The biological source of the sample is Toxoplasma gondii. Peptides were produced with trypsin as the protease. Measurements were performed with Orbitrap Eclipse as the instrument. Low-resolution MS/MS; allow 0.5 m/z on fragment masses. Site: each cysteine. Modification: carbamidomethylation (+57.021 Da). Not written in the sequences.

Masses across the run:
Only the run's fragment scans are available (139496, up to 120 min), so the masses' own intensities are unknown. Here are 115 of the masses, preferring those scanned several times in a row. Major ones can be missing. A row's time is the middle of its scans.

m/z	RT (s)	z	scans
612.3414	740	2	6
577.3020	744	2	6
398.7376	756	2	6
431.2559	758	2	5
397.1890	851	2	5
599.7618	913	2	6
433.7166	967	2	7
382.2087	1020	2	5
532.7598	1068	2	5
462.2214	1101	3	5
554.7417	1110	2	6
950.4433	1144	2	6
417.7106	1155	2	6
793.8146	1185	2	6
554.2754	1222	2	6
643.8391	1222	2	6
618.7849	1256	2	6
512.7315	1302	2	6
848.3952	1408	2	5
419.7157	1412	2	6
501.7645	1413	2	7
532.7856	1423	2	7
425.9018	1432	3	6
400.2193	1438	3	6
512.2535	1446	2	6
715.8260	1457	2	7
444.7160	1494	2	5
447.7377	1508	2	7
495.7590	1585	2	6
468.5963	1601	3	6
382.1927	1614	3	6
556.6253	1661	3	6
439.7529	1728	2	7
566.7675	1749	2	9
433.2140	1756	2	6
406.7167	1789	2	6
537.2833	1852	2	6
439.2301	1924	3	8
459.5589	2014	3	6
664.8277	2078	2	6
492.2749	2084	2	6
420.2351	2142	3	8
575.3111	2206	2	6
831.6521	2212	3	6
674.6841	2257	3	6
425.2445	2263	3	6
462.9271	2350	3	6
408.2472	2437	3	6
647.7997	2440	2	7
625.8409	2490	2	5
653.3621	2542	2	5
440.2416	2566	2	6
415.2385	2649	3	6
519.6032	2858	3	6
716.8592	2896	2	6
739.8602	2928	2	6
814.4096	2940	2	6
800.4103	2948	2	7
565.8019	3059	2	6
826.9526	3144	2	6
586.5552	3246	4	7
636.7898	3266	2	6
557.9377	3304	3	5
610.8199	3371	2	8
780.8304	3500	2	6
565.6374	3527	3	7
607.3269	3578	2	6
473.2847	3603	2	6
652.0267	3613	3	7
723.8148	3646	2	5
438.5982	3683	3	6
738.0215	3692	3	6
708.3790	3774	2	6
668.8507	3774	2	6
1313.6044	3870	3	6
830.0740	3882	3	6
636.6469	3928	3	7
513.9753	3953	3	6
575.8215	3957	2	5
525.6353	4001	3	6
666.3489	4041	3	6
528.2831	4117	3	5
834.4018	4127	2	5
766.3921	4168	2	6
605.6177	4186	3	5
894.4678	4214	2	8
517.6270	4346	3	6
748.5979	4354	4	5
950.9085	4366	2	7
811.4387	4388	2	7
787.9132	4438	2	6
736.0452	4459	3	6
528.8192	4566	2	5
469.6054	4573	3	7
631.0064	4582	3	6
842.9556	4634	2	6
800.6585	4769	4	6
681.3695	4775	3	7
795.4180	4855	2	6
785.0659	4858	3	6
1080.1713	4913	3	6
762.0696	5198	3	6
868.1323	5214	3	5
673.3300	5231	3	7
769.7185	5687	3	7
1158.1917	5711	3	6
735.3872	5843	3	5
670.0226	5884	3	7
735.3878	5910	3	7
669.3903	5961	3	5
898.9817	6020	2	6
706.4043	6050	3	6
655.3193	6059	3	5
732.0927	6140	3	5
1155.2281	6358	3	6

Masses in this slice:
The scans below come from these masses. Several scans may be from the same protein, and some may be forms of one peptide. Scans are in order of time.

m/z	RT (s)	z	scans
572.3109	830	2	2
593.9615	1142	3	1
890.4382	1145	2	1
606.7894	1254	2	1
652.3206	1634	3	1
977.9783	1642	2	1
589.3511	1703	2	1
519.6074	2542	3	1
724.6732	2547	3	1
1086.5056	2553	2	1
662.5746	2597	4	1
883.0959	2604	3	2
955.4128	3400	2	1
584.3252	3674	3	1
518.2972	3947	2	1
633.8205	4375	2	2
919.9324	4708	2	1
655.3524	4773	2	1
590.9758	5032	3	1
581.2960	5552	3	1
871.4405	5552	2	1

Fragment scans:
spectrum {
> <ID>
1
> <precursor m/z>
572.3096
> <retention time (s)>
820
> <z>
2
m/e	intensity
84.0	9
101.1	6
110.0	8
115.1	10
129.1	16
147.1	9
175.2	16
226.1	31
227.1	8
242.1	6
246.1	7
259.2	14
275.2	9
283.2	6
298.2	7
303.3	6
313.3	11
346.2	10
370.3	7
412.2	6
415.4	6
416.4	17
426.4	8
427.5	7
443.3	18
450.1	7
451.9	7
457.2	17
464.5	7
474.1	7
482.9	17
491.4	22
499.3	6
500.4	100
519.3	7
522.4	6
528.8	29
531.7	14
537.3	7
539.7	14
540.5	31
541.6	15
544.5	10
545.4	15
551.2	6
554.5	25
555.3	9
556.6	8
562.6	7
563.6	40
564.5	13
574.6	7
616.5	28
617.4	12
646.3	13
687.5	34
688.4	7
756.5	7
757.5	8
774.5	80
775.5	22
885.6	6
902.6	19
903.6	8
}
Fragment matches: y1 at 147.1; y2 at 303.3; y3 at 416.4; y4 at 545.4; y5 at 616.5; y6 at 687.5; y7 at 774.5; y8 at 902.6; y8(2+) at 451.9; y9(2+) at 500.4; y10(2+) at 528.8; b3 at 242.1; b4 at 370.3; b5 at 457.2; b10(2+) at 499.3; y1-H2O at 129.1; y7-H2O at 756.5; y7-NH3 at 757.5; y8-NH3 at 885.6; parent-H2O(2+) at 563.6; y5 M+1 at 617.4; y6 M+1 at 688.4; y7 M+1 at 775.5; y8 M+1 at 903.6
First choice: SGPQSAAELRK 0.99
From: Cyclic nucleotide-binding domain-containing protein (TGME49_295850, A0A125YQM1)

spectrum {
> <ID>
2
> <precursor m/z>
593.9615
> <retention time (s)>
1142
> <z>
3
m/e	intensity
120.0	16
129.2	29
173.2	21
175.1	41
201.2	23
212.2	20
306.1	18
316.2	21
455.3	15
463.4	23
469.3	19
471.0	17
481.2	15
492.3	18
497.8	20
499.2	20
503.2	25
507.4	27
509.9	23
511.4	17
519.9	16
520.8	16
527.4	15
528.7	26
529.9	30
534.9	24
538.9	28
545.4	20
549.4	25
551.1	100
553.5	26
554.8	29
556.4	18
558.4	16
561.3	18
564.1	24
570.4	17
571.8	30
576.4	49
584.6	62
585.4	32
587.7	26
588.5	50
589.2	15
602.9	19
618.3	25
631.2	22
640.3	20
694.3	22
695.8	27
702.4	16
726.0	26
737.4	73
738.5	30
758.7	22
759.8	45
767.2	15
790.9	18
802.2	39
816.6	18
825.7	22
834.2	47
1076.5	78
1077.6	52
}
Fragment matches: y1 at 175.1; y6 at 640.3; y7 at 737.4; y10 at 1076.5; y10(2+) at 538.9; y11(2+) at 602.9; y13(2+) at 726.0; y15(2+) at 834.2; b2 at 201.2; b5 at 576.4; a2 at 173.2; y7 M+1 at 738.5; y10 M+1 at 1077.6
First choice: ISEVM[Oxidation]KPNQPSGSAYR 0.99
From: Cyclic nucleotide-binding domain-containing protein (TGME49_295850, A0A125YQM1)

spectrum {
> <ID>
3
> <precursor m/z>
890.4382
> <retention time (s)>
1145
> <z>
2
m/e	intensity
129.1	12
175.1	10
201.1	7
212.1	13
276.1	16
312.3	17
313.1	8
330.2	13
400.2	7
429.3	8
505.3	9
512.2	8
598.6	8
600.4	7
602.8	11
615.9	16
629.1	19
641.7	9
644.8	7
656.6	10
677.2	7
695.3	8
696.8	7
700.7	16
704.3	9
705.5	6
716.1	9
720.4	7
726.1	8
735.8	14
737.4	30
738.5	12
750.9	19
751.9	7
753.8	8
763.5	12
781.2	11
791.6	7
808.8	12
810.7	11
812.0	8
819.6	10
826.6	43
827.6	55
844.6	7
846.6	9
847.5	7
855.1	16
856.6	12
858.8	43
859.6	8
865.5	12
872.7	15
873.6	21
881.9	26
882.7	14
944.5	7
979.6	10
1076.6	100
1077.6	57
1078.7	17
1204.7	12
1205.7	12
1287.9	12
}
Same neutral mass as scan 2, in a different charge state and at about the same time. Recurring here: scan 2's b2, y1, y7, y10, y11(2+) and y13(2+).
Fragment matches: y1 at 175.1; y7 at 737.4; y8 at 865.5; y9 at 979.6; y10 at 1076.6; y11 at 1204.7; y11(2+) at 602.8; y13(2+) at 726.1; b2 at 201.1; b3 at 330.2; b4 at 429.3; b6 at 704.3; y7-NH3 at 720.4; b3-H2O at 312.3; y7 M+1 at 738.5; y10 M+1 at 1077.6
First choice: ISEVM[Oxidation]KPNQPSGSAYR 0.99
From: Cyclic nucleotide-binding domain-containing protein (TGME49_295850, A0A125YQM1)

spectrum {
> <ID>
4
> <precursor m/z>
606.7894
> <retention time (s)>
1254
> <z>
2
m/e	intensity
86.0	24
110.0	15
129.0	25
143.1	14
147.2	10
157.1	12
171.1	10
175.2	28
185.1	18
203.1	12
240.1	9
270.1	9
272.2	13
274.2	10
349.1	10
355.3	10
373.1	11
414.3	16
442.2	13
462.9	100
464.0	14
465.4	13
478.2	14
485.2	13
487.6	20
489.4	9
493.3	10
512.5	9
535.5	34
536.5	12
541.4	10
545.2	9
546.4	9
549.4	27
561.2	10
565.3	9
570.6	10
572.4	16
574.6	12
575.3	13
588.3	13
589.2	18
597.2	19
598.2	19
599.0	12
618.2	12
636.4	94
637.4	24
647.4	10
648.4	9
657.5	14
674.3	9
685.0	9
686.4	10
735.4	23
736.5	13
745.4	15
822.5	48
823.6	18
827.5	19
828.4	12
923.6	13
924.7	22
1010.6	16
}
Fragment matches: y3 at 349.1; y5 at 549.4; y6 at 636.4; y7 at 735.4; y8 at 822.5; y9 at 923.6; y10 at 1010.6; b2 at 203.1; b5 at 478.2; y1-H2O at 157.1; b2-H2O at 185.1; b3-H2O at 272.2; y1 or a2 at 175.2; L/I immonium at 86.0; y6 M+1 at 637.4; y7 M+1 at 736.5; y8 M+1 at 823.6
First choice: DSSTSVSSLSSR 0.99
From: Cyclic nucleotide-binding domain-containing protein (TGME49_295850, A0A125YQM1)

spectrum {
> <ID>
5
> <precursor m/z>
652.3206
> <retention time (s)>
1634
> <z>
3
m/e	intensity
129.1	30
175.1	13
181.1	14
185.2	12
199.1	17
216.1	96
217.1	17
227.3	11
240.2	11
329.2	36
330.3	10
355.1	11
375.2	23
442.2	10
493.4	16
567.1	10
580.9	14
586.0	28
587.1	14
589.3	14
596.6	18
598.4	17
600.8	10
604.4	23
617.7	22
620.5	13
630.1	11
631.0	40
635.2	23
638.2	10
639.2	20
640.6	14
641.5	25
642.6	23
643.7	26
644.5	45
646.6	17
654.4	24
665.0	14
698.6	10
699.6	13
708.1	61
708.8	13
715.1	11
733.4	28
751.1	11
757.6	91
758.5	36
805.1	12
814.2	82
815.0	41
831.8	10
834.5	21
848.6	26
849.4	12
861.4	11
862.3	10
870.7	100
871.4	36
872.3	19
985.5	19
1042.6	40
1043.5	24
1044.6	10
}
Fragment matches: y1 at 175.1; y3 at 375.2; y6 at 604.4; y7 at 733.4; y8 at 848.6; y9 at 985.5; y9(2+) at 493.4; y10 at 1042.6; y11(2+) at 586.0; y13(2+) at 708.1; y14(2+) at 757.6; y15(2+) at 814.2; y16(2+) at 870.7; y16(3+) at 580.9; b2 at 216.1; b3 at 329.2; b4 at 442.2; b2-NH3 at 199.1; parent-H2O(3+) at 646.6; y8 M+1 at 849.4; y10 M+1 at 1043.5
First choice: SQLLVDEKGHDEGGDLSR 0.99
From: Cyclic nucleotide-binding domain-containing protein (TGME49_295850, A0A125YQM1)

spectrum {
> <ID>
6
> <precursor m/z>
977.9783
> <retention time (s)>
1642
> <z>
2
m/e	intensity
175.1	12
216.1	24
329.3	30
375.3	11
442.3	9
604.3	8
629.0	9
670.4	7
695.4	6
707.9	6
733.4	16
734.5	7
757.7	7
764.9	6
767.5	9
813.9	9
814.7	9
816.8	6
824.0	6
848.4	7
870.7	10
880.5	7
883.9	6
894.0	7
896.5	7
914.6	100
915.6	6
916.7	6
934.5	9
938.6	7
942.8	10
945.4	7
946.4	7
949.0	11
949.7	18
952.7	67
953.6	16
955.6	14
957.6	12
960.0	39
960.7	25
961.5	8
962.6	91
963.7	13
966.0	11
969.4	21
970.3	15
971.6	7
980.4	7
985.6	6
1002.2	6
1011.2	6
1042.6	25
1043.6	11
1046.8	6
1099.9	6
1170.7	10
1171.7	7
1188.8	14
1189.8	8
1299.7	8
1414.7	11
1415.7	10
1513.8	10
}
Same neutral mass as scan 5, at another charge and at about the same time. Shared peaks include that scan's y6, y7, y8, y9, y10, y13(2+), y15(2+) and y16(2+).
Fragment matches: y1 at 175.1; y3 at 375.3; y6 at 604.3; y7 at 733.4; y8 at 848.4; y9 at 985.6; y10 at 1042.6; y11 at 1170.7; y12 at 1299.7; y13 at 1414.7; y13(2+) at 707.9; y14 at 1513.8; y15(2+) at 813.9; y16(2+) at 870.7; y17(2+) at 934.5; b2 at 216.1; b3 at 329.3; b4 at 442.3; b7-H2O at 767.5; b8-NH3 at 896.5; b9-H2O at 952.7; parent-H2O(2+) at 969.4; y7 M+1 at 734.5; y10 M+1 at 1043.6; y11 M+1 at 1171.7; y13 M+1 at 1415.7
First choice: SQLLVDEKGHDEGGDLSR 0.99
From: Cyclic nucleotide-binding domain-containing protein (TGME49_295850, A0A125YQM1)

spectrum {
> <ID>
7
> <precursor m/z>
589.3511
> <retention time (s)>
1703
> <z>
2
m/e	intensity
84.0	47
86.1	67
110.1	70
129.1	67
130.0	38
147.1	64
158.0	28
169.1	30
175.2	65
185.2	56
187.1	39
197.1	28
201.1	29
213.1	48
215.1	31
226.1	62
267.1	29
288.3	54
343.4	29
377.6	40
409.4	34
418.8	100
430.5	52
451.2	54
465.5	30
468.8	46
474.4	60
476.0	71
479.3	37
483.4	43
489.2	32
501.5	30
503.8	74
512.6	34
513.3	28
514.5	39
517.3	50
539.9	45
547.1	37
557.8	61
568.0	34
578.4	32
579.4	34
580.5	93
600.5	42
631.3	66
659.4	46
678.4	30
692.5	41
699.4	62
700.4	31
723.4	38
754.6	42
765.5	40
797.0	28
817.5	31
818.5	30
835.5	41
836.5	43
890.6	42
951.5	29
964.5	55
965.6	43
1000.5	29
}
Fragment matches: y1 at 147.1; y3 at 343.4; y5 at 501.5; y6 at 600.5; y7 at 699.4; y8 at 836.5; y9(2+) at 483.4; y10(2+) at 539.9; b2 at 213.1; b4 at 479.3; b5 at 578.4; b8 at 835.5; y1-H2O at 129.1; a2 at 185.2; parent-H2O(2+) at 580.5; L/I immonium at 86.1; H immonium at 110.1; y7 M+1 at 700.4
First choice: VLEHVVASPVK 0.99
From: Cyclic nucleotide-binding domain-containing protein (TGME49_295850, A0A125YQM1)

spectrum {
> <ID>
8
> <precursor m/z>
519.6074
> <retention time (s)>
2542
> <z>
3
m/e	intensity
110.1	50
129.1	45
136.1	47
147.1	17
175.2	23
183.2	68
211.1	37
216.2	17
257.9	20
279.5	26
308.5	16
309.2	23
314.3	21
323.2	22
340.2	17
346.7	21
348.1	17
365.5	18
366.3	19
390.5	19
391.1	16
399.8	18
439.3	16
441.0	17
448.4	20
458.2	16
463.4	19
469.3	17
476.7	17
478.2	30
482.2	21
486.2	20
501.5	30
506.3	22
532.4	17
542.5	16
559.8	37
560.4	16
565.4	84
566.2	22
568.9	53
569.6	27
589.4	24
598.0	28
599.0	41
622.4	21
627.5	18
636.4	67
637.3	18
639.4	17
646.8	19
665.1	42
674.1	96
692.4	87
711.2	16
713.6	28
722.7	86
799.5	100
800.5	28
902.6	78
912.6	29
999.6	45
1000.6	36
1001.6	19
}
Fragment matches: y1 at 175.2; y3 at 391.1; y4 at 478.2; y5 at 565.4; y6 at 636.4; y7 at 799.5; y8 at 912.6; y9 at 999.6; y10(2+) at 568.9; y12(2+) at 674.1; y13(2+) at 722.7; y13(3+) at 482.2; b2 at 211.1; b3 at 308.5; b6(2+) at 323.2; a2 at 183.2; b12(2+) or b6-H2O at 627.5; H immonium at 110.1; Y immonium at 136.1; y5 M+1 at 566.2; y6 M+1 at 637.3; y7 M+1 at 800.5
First choice: LPPLHSLYASSSER 0.99
From: Cyclic nucleotide-binding domain-containing protein (TGME49_295850, A0A125YQM1)

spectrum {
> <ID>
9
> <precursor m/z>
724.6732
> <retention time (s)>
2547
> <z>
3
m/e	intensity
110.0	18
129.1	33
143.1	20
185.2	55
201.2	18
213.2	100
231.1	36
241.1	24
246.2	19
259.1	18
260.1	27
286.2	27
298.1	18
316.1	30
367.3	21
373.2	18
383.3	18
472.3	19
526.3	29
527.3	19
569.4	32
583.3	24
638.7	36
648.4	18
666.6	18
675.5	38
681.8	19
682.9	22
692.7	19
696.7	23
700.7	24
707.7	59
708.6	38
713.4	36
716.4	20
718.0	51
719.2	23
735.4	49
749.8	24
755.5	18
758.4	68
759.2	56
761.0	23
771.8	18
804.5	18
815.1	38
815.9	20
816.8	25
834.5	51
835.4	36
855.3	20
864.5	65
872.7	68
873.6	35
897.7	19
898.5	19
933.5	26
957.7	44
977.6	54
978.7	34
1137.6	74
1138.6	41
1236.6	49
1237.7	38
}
Fragment matches: y2 at 246.2; y8 at 834.5; y9 at 933.5; y14(2+) at 707.7; y14(3+) at 472.3; y16(2+) at 815.1; y17(2+) at 872.7; y19(2+) at 957.7; y20(3+) at 681.8; b2 at 259.1; b3 at 316.1; y1-H2O at 129.1; b2-H2O at 241.1; b3-H2O at 298.1; b5-H2O at 526.3; a2 at 231.1; b7 or y15(2+) at 758.4; H immonium at 110.0
First choice: EEGLDLTGGDDHVGTSSQQVK 0.90
From: Cyclic nucleotide-binding domain-containing protein (TGME49_295850, A0A125YQM1)

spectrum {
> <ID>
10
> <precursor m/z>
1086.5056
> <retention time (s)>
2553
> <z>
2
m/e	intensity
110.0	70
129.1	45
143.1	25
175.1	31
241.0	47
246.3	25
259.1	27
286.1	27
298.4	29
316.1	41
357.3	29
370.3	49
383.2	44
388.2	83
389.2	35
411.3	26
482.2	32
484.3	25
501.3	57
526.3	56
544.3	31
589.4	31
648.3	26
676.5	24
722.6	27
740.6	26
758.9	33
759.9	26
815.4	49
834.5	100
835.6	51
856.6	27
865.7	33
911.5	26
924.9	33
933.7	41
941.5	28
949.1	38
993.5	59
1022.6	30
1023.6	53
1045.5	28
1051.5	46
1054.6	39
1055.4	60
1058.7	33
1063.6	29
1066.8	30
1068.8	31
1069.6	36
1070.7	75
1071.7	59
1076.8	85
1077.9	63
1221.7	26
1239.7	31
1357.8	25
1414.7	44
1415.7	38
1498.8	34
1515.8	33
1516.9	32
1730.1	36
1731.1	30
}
The same neutral mass as scan 9, at another charge and at about the same time. Shared peaks include scan 9's b2, b3, y2, y8 and y9.
Fragment matches: y2 at 246.3; y5 at 589.4; y6 at 676.5; y8 at 834.5; y9 at 933.7; y10 at 1070.7; y13 at 1357.8; y14 at 1414.7; y15 at 1515.8; b2 at 259.1; b3 at 316.1; b5 at 544.3; b8 at 815.4; b12 at 1239.7; y1-H2O at 129.1; y3-NH3 at 357.3; y4-H2O at 484.3; b4-H2O at 411.3; b5-H2O at 526.3; b12-H2O at 1221.7; H immonium at 110.0; y8 M+1 at 835.6; y10 M+1 at 1071.7; y14 M+1 at 1415.7; y15 M+1 at 1516.9
First choice: EEGLDLTGGDDHVGTSSQQVK 0.99
From: Cyclic nucleotide-binding domain-containing protein (TGME49_295850, A0A125YQM1)

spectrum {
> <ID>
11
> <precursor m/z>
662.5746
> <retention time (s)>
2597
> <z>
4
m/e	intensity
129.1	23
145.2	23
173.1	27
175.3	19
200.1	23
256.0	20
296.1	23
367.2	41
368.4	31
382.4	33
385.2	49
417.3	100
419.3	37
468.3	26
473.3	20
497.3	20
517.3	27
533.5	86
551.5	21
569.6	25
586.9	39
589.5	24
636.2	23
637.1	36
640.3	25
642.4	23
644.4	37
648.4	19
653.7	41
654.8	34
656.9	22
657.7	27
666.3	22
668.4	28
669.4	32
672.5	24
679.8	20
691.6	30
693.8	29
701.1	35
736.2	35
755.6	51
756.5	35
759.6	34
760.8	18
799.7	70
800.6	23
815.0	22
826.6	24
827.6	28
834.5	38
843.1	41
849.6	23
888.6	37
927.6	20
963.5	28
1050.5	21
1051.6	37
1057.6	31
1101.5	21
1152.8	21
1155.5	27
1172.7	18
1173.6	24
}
Fragment matches: y1 at 175.3; y4 at 468.3; y6 at 668.4; y7 at 755.6; y8 at 826.6; y9 at 927.6; y11 at 1101.5; y11(2+) at 551.5; y12 at 1172.7; y12(2+) at 586.9; y17(2+) at 799.7; y17(3+) at 533.5; y18(2+) at 843.1; b3 at 296.1; b4 at 367.2; b7 at 666.3; b8(2+) at 382.4; b9 at 834.5; b10 at 963.5; b11 at 1050.5; b14(2+) at 653.7; y15-H2O(2+) at 691.6; b7-H2O at 648.4; b14-H2O(2+) at 644.4; b15-H2O(2+) at 679.8
First choice: SAHAPDSPAESPTGAVASSTASSLHVGR 0.99
From: Cyclic nucleotide-binding domain-containing protein (TGME49_295850, A0A125YQM1)

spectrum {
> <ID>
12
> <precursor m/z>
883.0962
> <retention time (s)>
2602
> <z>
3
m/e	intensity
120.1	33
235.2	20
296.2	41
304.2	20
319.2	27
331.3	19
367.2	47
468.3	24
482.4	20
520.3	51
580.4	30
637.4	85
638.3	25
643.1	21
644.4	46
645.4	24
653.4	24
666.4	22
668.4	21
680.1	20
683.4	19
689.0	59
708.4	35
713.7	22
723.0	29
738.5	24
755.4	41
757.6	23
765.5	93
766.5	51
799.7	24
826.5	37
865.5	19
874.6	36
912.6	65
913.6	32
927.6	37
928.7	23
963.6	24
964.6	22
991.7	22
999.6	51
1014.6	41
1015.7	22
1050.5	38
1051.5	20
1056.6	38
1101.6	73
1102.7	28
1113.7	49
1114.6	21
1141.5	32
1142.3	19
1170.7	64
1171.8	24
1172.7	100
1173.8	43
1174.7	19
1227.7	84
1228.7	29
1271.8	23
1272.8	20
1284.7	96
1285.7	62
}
Same neutral mass as scan 11, at another charge and at about the same time. Recurring here: scan 11's y4, y6, y7, y8, y9, y11, y12 and y17(2+).
Fragment matches: y3 at 331.3; y4 at 468.3; y6 at 668.4; y7 at 755.4; y8 at 826.5; y9 at 927.6; y10 at 1014.6; y11 at 1101.6; y12 at 1172.7; y13 at 1271.8; y17(2+) at 799.7; y21(2+) at 991.7; y24(2+) at 1141.5; b3 at 296.2; b4 at 367.2; b7 at 666.4; b10 at 963.6; b10(2+) at 482.4; b11 at 1050.5; b14(2+) at 653.4; b15(2+) at 689.0; b16(2+) at 738.5; b14-H2O(2+) at 644.4; b15-H2O(2+) at 680.1; y9 M+1 at 928.7; y10 M+1 at 1015.7; b11 M+1 at 1051.5; y11 M+1 at 1102.7; y12 M+1 at 1173.8; y13 M+1 at 1272.8
First choice: SAHAPDSPAESPTGAVASSTASSLHVGR 0.99
From: Cyclic nucleotide-binding domain-containing protein (TGME49_295850, A0A125YQM1)

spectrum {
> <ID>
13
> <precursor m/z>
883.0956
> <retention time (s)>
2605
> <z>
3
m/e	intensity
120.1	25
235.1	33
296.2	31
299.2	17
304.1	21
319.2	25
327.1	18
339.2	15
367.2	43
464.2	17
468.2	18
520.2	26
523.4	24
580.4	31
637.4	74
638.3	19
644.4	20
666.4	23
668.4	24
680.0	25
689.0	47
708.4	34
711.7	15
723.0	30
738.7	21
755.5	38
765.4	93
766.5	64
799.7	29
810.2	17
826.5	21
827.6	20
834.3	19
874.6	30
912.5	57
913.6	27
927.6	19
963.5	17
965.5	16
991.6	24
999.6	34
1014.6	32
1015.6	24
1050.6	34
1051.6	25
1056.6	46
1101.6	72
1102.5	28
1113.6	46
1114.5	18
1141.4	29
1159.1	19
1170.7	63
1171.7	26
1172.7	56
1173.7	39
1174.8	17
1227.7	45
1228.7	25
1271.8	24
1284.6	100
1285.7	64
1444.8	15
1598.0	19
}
Same precursor as scan 12 and at about the same time. The peaks in common include that scan's y9, y10, y11, y12, y13, y17(2+), y21(2+) and y24(2+).
Fragment matches: y4 at 468.2; y6 at 668.4; y7 at 755.5; y8 at 826.5; y9 at 927.6; y10 at 1014.6; y11 at 1101.6; y12 at 1172.7; y13 at 1271.8; y17 at 1598.0; y17(2+) at 799.7; y21(2+) at 991.6; y24(2+) at 1141.4; b3 at 296.2; b4 at 367.2; b7 at 666.4; b10 at 963.5; b11 at 1050.6; b15(2+) at 689.0; b16(2+) at 738.7; b25(2+) at 1159.1; b14-H2O(2+) at 644.4; b15-H2O(2+) at 680.0; b5 or y9(2+) at 464.2; b9 or y18-H2O(2+) at 834.3; y10 M+1 at 1015.6; b11 M+1 at 1051.6; y11 M+1 at 1102.5; y12 M+1 at 1173.7
First choice: SAHAPDSPAESPTGAVASSTASSLHVGR 0.99
From: Cyclic nucleotide-binding domain-containing protein (TGME49_295850, A0A125YQM1)

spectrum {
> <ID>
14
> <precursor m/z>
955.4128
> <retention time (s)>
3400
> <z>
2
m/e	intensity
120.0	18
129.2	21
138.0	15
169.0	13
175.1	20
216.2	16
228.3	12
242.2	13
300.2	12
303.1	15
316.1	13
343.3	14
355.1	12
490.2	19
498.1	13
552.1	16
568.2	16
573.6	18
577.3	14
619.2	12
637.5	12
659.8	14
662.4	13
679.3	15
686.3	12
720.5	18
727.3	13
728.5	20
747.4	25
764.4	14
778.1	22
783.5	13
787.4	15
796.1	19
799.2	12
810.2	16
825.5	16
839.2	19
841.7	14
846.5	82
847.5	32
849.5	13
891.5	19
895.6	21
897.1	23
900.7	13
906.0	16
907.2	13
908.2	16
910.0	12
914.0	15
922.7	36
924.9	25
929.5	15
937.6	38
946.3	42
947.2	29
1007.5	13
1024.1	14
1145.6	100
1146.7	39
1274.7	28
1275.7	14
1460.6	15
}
Fragment matches: y1 at 175.1; y4 at 577.3; y7 at 846.5; y10 at 1145.6; y10(2+) at 573.6; y11 at 1274.7; y13 at 1460.6; y16(2+) at 891.5; b2 at 216.2; b3 at 303.1; b6-NH3 at 619.2; b7-H2O at 747.4; y3 or b5-NH3 at 490.2; parent-H2O(2+) at 946.3; F immonium at 120.0; y7 M+1 at 847.5; y10 M+1 at 1146.7; y11 M+1 at 1275.7
First choice: QSSFGEEPSDPATSWER 0.99
From: Cyclic nucleotide-binding domain-containing protein (TGME49_295850, A0A125YQM1)

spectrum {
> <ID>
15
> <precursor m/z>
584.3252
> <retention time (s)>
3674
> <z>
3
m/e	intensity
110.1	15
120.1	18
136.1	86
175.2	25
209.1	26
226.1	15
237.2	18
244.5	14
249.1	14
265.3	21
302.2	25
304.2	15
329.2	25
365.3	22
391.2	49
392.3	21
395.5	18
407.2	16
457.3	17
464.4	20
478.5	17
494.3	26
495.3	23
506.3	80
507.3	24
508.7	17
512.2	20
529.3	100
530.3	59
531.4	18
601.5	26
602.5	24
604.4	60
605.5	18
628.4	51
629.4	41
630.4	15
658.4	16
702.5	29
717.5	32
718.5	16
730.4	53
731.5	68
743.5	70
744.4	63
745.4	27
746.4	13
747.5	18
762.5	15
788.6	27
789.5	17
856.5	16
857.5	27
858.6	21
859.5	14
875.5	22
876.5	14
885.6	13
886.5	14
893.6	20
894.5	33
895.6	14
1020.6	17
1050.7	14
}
Fragment matches: y1 at 175.2; y3 at 329.2; y4 at 457.3; y5 at 604.4; y6 at 717.5; y7 at 788.6; y8 at 875.5; b2 at 209.1; b4 at 407.2; b5 at 506.3; b6(2+) at 302.2; b7 at 702.5; b8(2+) at 395.5; y8-H2O at 857.5; H immonium at 110.1; F immonium at 120.1; b5 M+1 at 507.3; y5 M+1 at 605.5; y6 M+1 at 718.5
First choice: HAVVVPVSSSALFQPGR 0.99
From: Cyclic nucleotide-binding domain-containing protein (TGME49_295850, A0A125YQM1)

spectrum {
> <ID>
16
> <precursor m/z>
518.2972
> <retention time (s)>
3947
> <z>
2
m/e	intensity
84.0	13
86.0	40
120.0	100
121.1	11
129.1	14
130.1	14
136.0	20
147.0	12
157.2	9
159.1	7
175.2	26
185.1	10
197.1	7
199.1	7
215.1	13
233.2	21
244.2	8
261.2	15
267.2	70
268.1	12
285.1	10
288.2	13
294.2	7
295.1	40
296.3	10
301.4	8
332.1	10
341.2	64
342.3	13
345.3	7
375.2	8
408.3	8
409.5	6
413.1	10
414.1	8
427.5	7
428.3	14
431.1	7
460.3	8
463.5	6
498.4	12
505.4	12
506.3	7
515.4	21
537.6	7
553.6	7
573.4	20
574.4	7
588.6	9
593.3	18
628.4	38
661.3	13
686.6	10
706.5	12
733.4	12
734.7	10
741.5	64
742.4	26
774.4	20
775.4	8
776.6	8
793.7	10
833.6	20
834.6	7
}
Fragment matches: y1 at 147.0; y2 at 244.2; y3 at 341.2; y4 at 428.3; y5 at 515.4; y6 at 628.4; y7 at 741.5; b2 at 295.1; b3 at 408.3; y1-H2O at 129.1; b7-H2O at 774.4; a2 at 267.2; L/I immonium at 86.0; y7 M+1 at 742.4; b7-H2O M+1 at 775.4
First choice: FFLISSPPK 0.99
From: Cyclic nucleotide-binding domain-containing protein (TGME49_295850, A0A125YQM1)

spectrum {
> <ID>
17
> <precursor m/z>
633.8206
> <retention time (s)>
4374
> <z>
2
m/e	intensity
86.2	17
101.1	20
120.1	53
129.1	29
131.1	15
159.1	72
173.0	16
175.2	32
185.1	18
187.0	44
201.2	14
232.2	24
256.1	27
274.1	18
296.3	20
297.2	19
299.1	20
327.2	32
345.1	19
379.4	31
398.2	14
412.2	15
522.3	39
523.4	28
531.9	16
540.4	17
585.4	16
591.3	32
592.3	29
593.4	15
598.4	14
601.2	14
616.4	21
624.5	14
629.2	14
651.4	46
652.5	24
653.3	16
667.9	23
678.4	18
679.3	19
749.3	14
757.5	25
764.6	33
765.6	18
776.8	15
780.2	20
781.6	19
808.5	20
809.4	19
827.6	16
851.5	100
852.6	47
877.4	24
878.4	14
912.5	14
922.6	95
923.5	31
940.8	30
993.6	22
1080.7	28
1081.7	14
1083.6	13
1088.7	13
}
Fragment matches: y1 at 175.2; y4 at 522.3; y5 at 651.4; y6 at 764.6; y7 at 851.5; y8 at 922.6; y9 at 993.6; y10 at 1080.7; b2 at 187.0; b3 at 274.1; b4 at 345.1; b7 at 616.4; b3-H2O at 256.1; b4-H2O at 327.2; b5-H2O at 398.2; b7-H2O at 598.4; a2 at 159.1; L/I immonium at 86.2; F immonium at 120.1; y5 M+1 at 652.5; y6 M+1 at 765.6; y7 M+1 at 852.6; y8 M+1 at 923.5; y10 M+1 at 1081.7
First choice: GESAASLESLFR 0.99
From: Cyclic nucleotide-binding domain-containing protein (TGME49_295850, A0A125YQM1)

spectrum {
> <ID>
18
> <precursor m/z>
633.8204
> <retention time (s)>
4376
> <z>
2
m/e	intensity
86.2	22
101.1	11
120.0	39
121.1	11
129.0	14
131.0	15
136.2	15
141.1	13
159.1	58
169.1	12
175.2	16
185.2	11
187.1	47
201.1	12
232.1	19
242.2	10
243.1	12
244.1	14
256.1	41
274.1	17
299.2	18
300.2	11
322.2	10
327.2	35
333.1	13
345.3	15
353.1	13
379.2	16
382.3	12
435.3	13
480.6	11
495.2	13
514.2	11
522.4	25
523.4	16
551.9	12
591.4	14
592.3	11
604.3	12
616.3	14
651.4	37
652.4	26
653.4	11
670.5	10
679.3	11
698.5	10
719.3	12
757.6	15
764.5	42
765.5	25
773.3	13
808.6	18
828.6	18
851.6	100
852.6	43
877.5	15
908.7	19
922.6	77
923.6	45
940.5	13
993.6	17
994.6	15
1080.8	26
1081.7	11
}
Same precursor as scan 17 and at about the same time. Shared peaks include scan 17's y1, y4, y5, y6, y7, y8, y9 and y10.
Fragment matches: y1 at 175.2; y2 at 322.2; y3 at 435.3; y4 at 522.4; y5 at 651.4; y6 at 764.5; y7 at 851.6; y8 at 922.6; y9 at 993.6; y10 at 1080.8; b2 at 187.1; b3 at 274.1; b4 at 345.3; b7 at 616.3; b2-H2O at 169.1; b3-H2O at 256.1; b4-H2O at 327.2; a2 at 159.1; L/I immonium at 86.2; F immonium at 120.0; y6 M+1 at 765.5; y7 M+1 at 852.6; y8 M+1 at 923.6; y10 M+1 at 1081.7
First choice: GESAASLESLFR 0.99
From: Cyclic nucleotide-binding domain-containing protein (TGME49_295850, A0A125YQM1)

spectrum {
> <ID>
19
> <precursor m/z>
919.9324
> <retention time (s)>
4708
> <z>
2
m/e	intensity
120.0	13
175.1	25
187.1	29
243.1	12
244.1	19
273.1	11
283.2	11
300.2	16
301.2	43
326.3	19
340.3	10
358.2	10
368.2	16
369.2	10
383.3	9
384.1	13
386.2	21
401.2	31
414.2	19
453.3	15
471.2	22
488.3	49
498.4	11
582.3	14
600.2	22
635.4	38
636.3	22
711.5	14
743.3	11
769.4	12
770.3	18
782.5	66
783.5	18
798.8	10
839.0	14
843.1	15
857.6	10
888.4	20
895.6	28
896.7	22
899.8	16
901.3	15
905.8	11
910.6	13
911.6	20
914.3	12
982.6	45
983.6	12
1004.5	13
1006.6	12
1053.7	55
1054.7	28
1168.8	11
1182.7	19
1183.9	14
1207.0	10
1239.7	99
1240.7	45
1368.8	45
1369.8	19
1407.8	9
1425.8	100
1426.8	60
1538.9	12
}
Fragment matches: y1 at 175.1; y3 at 401.2; y4 at 488.3; y5 at 635.4; y6 at 782.5; y7 at 895.6; y8 at 982.6; y9 at 1053.7; y10 at 1182.7; y11 at 1239.7; y12 at 1368.8; y13 at 1425.8; y14 at 1538.9; b4 at 301.2; b5 at 414.2; b6 at 471.2; b7 at 600.2; b10 at 857.6; y3-H2O at 383.3; y13-H2O at 1407.8; b4-H2O at 283.2; b6-H2O at 453.3; b7-H2O at 582.3; a4 at 273.1; y6 M+1 at 783.5; y8 M+1 at 983.6; y9 M+1 at 1054.7; y11 M+1 at 1240.7; y12 M+1 at 1369.8; y13 M+1 at 1426.8
First choice: GGGELGEGEASLFFSPER 0.99
From: Cyclic nucleotide-binding domain-containing protein (TGME49_295850, A0A125YQM1)

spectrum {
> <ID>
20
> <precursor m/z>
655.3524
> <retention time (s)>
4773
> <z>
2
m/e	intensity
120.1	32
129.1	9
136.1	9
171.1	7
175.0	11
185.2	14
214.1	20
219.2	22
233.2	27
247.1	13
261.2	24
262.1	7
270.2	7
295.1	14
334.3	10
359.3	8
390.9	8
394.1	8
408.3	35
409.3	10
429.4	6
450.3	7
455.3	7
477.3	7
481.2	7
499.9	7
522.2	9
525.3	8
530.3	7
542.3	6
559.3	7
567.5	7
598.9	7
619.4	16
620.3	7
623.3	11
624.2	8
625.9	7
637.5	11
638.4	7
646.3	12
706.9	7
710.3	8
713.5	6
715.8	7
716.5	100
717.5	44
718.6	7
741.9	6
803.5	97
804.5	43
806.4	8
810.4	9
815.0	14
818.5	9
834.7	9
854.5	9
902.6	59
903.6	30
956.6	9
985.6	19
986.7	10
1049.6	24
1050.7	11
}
Fragment matches: y1 at 175.0; y5 at 619.4; y6 at 716.5; y7 at 803.5; y8 at 902.6; y9 at 1049.6; y9(2+) at 525.3; y10(2+) at 598.9; b2 at 261.2; b3 at 408.3; a2 at 233.2; parent-H2O(2+) at 646.3; F immonium at 120.1; b3 M+1 at 409.3; y5 M+1 at 620.3; y6 M+1 at 717.5; y7 M+1 at 804.5; y8 M+1 at 903.6; y9 M+1 at 1050.7
First choice: IFM[Oxidation]VSPPFLSR 0.99
From: Cyclic nucleotide-binding domain-containing protein (TGME49_295850, A0A125YQM1)

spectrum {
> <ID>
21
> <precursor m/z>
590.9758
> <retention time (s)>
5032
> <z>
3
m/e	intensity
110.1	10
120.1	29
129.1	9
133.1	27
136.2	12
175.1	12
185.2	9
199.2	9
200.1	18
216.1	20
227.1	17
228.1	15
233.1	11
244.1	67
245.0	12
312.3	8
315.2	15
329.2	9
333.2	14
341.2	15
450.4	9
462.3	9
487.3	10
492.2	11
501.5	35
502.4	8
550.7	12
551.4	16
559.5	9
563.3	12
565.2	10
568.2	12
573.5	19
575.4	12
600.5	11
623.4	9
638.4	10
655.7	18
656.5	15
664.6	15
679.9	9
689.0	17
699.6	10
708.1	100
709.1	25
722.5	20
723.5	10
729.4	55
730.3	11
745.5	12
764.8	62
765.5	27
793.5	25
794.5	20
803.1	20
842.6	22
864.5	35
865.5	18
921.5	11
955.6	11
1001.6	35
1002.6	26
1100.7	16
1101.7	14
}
Fragment matches: y1 at 175.1; y3 at 333.2; y4 at 462.3; y5 at 575.4; y6 at 722.5; y7 at 793.5; y8 at 864.5; y9 at 1001.6; y9(2+) at 501.5; y10 at 1100.7; y11(2+) at 600.5; y12(2+) at 664.6; y13(2+) at 708.1; y14(2+) at 764.8; b2 at 244.1; y3-H2O at 315.2; b2-NH3 at 227.1; a2 at 216.1; b12(2+) or y12-H2O(2+) at 655.7; H immonium at 110.1; F immonium at 120.1; y6 M+1 at 723.5; y8 M+1 at 865.5; y9 M+1 at 1002.6; y10 M+1 at 1101.7
First choice: DQISQVVHAAFLEASR 0.99
From: Cyclic nucleotide-binding domain-containing protein (TGME49_295850, A0A125YQM1)

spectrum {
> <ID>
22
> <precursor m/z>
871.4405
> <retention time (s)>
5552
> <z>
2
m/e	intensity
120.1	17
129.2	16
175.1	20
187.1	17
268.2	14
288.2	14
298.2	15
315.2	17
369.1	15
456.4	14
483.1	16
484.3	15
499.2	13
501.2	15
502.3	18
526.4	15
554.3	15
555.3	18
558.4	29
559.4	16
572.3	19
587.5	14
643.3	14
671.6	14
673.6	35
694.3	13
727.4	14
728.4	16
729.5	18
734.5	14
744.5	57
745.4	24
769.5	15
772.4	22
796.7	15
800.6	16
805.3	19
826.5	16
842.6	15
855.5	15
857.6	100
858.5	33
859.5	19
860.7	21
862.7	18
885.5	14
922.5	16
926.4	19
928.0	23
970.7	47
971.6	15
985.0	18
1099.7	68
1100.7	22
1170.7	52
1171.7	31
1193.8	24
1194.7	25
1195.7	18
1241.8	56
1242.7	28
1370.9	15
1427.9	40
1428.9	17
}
Fragment matches: y1 at 175.1; y2 at 288.2; y5 at 558.4; y6 at 673.6; y7 at 744.5; y8 at 857.6; y9 at 970.7; y10 at 1099.7; y11 at 1170.7; y12 at 1241.8; y13 at 1370.9; y14 at 1427.9; b2 at 187.1; b3 at 315.2; b5 at 501.2; b6 at 572.3; b7 at 643.3; b8 at 772.4; b9 at 885.5; b3-NH3 at 298.2; b6-H2O at 554.3; b6-NH3 at 555.3; parent-H2O(2+) at 862.7; y7 M+1 at 745.4; y8 M+1 at 858.5; y9 M+1 at 971.6; y10 M+1 at 1100.7; y11 M+1 at 1171.7; y12 M+1 at 1242.7; y14 M+1 at 1428.9
First choice: DAQGEAAEILADAAQLR 0.99
From: Cyclic nucleotide-binding domain-containing protein (TGME49_295850, A0A125YQM1)

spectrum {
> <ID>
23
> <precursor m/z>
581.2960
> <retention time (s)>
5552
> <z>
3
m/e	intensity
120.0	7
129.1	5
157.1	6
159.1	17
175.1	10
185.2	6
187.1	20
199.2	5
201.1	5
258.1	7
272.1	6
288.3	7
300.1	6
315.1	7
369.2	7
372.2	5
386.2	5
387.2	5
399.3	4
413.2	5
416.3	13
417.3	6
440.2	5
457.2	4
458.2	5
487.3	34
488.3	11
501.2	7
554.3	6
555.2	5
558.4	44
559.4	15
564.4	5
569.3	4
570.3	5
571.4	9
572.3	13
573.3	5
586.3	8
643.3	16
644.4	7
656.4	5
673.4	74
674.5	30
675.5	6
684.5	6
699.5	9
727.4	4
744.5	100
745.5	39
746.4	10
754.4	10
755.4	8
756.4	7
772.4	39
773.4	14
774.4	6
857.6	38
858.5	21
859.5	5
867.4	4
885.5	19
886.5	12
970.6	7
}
Same neutral mass as scan 22, in a different charge state and at about the same time. Shared peaks include scan 22's b9, y1, y2, y5, y6, y7, y8 and y9.
Fragment matches: y1 at 175.1; y2 at 288.3; y3 at 416.3; y4 at 487.3; y5 at 558.4; y6 at 673.4; y7 at 744.5; y8 at 857.6; y9 at 970.6; y11(2+) at 586.3; b2 at 187.1; b3 at 315.1; b4 at 372.2; b5 at 501.2; b6 at 572.3; b7 at 643.3; b8 at 772.4; b9 at 885.5; y3-NH3 at 399.3; y6-NH3 at 656.4; y7-NH3 at 727.4; b6-H2O at 554.3; b8-H2O at 754.4; b9-H2O at 867.4; a2 at 159.1; y4 M+1 at 488.3; y5 M+1 at 559.4; b6 M+1 at 573.3; b7 M+1 at 644.4; y6 M+1 at 674.5; y7 M+1 at 745.5; b8 M+1 at 773.4; y8 M+1 at 858.5; b9 M+1 at 886.5
First choice: DAQGEAAEILADAAQLR 0.99
From: Cyclic nucleotide-binding domain-containing protein (TGME49_295850, A0A125YQM1)

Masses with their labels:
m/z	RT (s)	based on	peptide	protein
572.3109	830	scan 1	SGPQSAAELRK	Cyclic nucleotide-binding domain-containing protein (A0A125YQM1)
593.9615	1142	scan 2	ISEVM[Oxidation]KPNQPSGSAYR	Cyclic nucleotide-binding domain-containing protein (A0A125YQM1)
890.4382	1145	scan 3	ISEVM[Oxidation]KPNQPSGSAYR	Cyclic nucleotide-binding domain-containing protein (A0A125YQM1)
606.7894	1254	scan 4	DSSTSVSSLSSR	Cyclic nucleotide-binding domain-containing protein (A0A125YQM1)
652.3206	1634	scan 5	SQLLVDEKGHDEGGDLSR	Cyclic nucleotide-binding domain-containing protein (A0A125YQM1)
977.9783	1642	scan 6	SQLLVDEKGHDEGGDLSR	Cyclic nucleotide-binding domain-containing protein (A0A125YQM1)
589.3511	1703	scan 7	VLEHVVASPVK	Cyclic nucleotide-binding domain-containing protein (A0A125YQM1)
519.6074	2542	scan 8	LPPLHSLYASSSER	Cyclic nucleotide-binding domain-containing protein (A0A125YQM1)
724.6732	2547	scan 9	EEGLDLTGGDDHVGTSSQQVK	Cyclic nucleotide-binding domain-containing protein (A0A125YQM1)
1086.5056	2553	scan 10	EEGLDLTGGDDHVGTSSQQVK	Cyclic nucleotide-binding domain-containing protein (A0A125YQM1)
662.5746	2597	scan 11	SAHAPDSPAESPTGAVASSTASSLHVGR	Cyclic nucleotide-binding domain-containing protein (A0A125YQM1)
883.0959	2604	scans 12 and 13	SAHAPDSPAESPTGAVASSTASSLHVGR	Cyclic nucleotide-binding domain-containing protein (A0A125YQM1)
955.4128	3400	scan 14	QSSFGEEPSDPATSWER	Cyclic nucleotide-binding domain-containing protein (A0A125YQM1)
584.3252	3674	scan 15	HAVVVPVSSSALFQPGR	Cyclic nucleotide-binding domain-containing protein (A0A125YQM1)
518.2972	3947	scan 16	FFLISSPPK	Cyclic nucleotide-binding domain-containing protein (A0A125YQM1)
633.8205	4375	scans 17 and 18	GESAASLESLFR	Cyclic nucleotide-binding domain-containing protein (A0A125YQM1)
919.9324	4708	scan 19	GGGELGEGEASLFFSPER	Cyclic nucleotide-binding domain-containing protein (A0A125YQM1)
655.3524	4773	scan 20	IFM[Oxidation]VSPPFLSR	Cyclic nucleotide-binding domain-containing protein (A0A125YQM1)
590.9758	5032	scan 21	DQISQVVHAAFLEASR	Cyclic nucleotide-binding domain-containing protein (A0A125YQM1)
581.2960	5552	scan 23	DAQGEAAEILADAAQLR	Cyclic nucleotide-binding domain-containing protein (A0A125YQM1)
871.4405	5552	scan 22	DAQGEAAEILADAAQLR	Cyclic nucleotide-binding domain-containing protein (A0A125YQM1)

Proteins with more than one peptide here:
- Scans 1, 2, 3, 4, 5, 6, 7, 8, 9, 10, 11, 12, 13, 14, 15, 16, 17, 18, 19, 20, 21, 22 and 23: 16 peptides of Cyclic nucleotide-binding domain-containing protein (TGME49_295850, A0A125YQM1). These scans cover residues 153-163, 188-196, 250-299, 357-367, 505-516, 597-630, 649-666, 730-746, 796-825, 843-853 and 867-911 of its 3062 residues.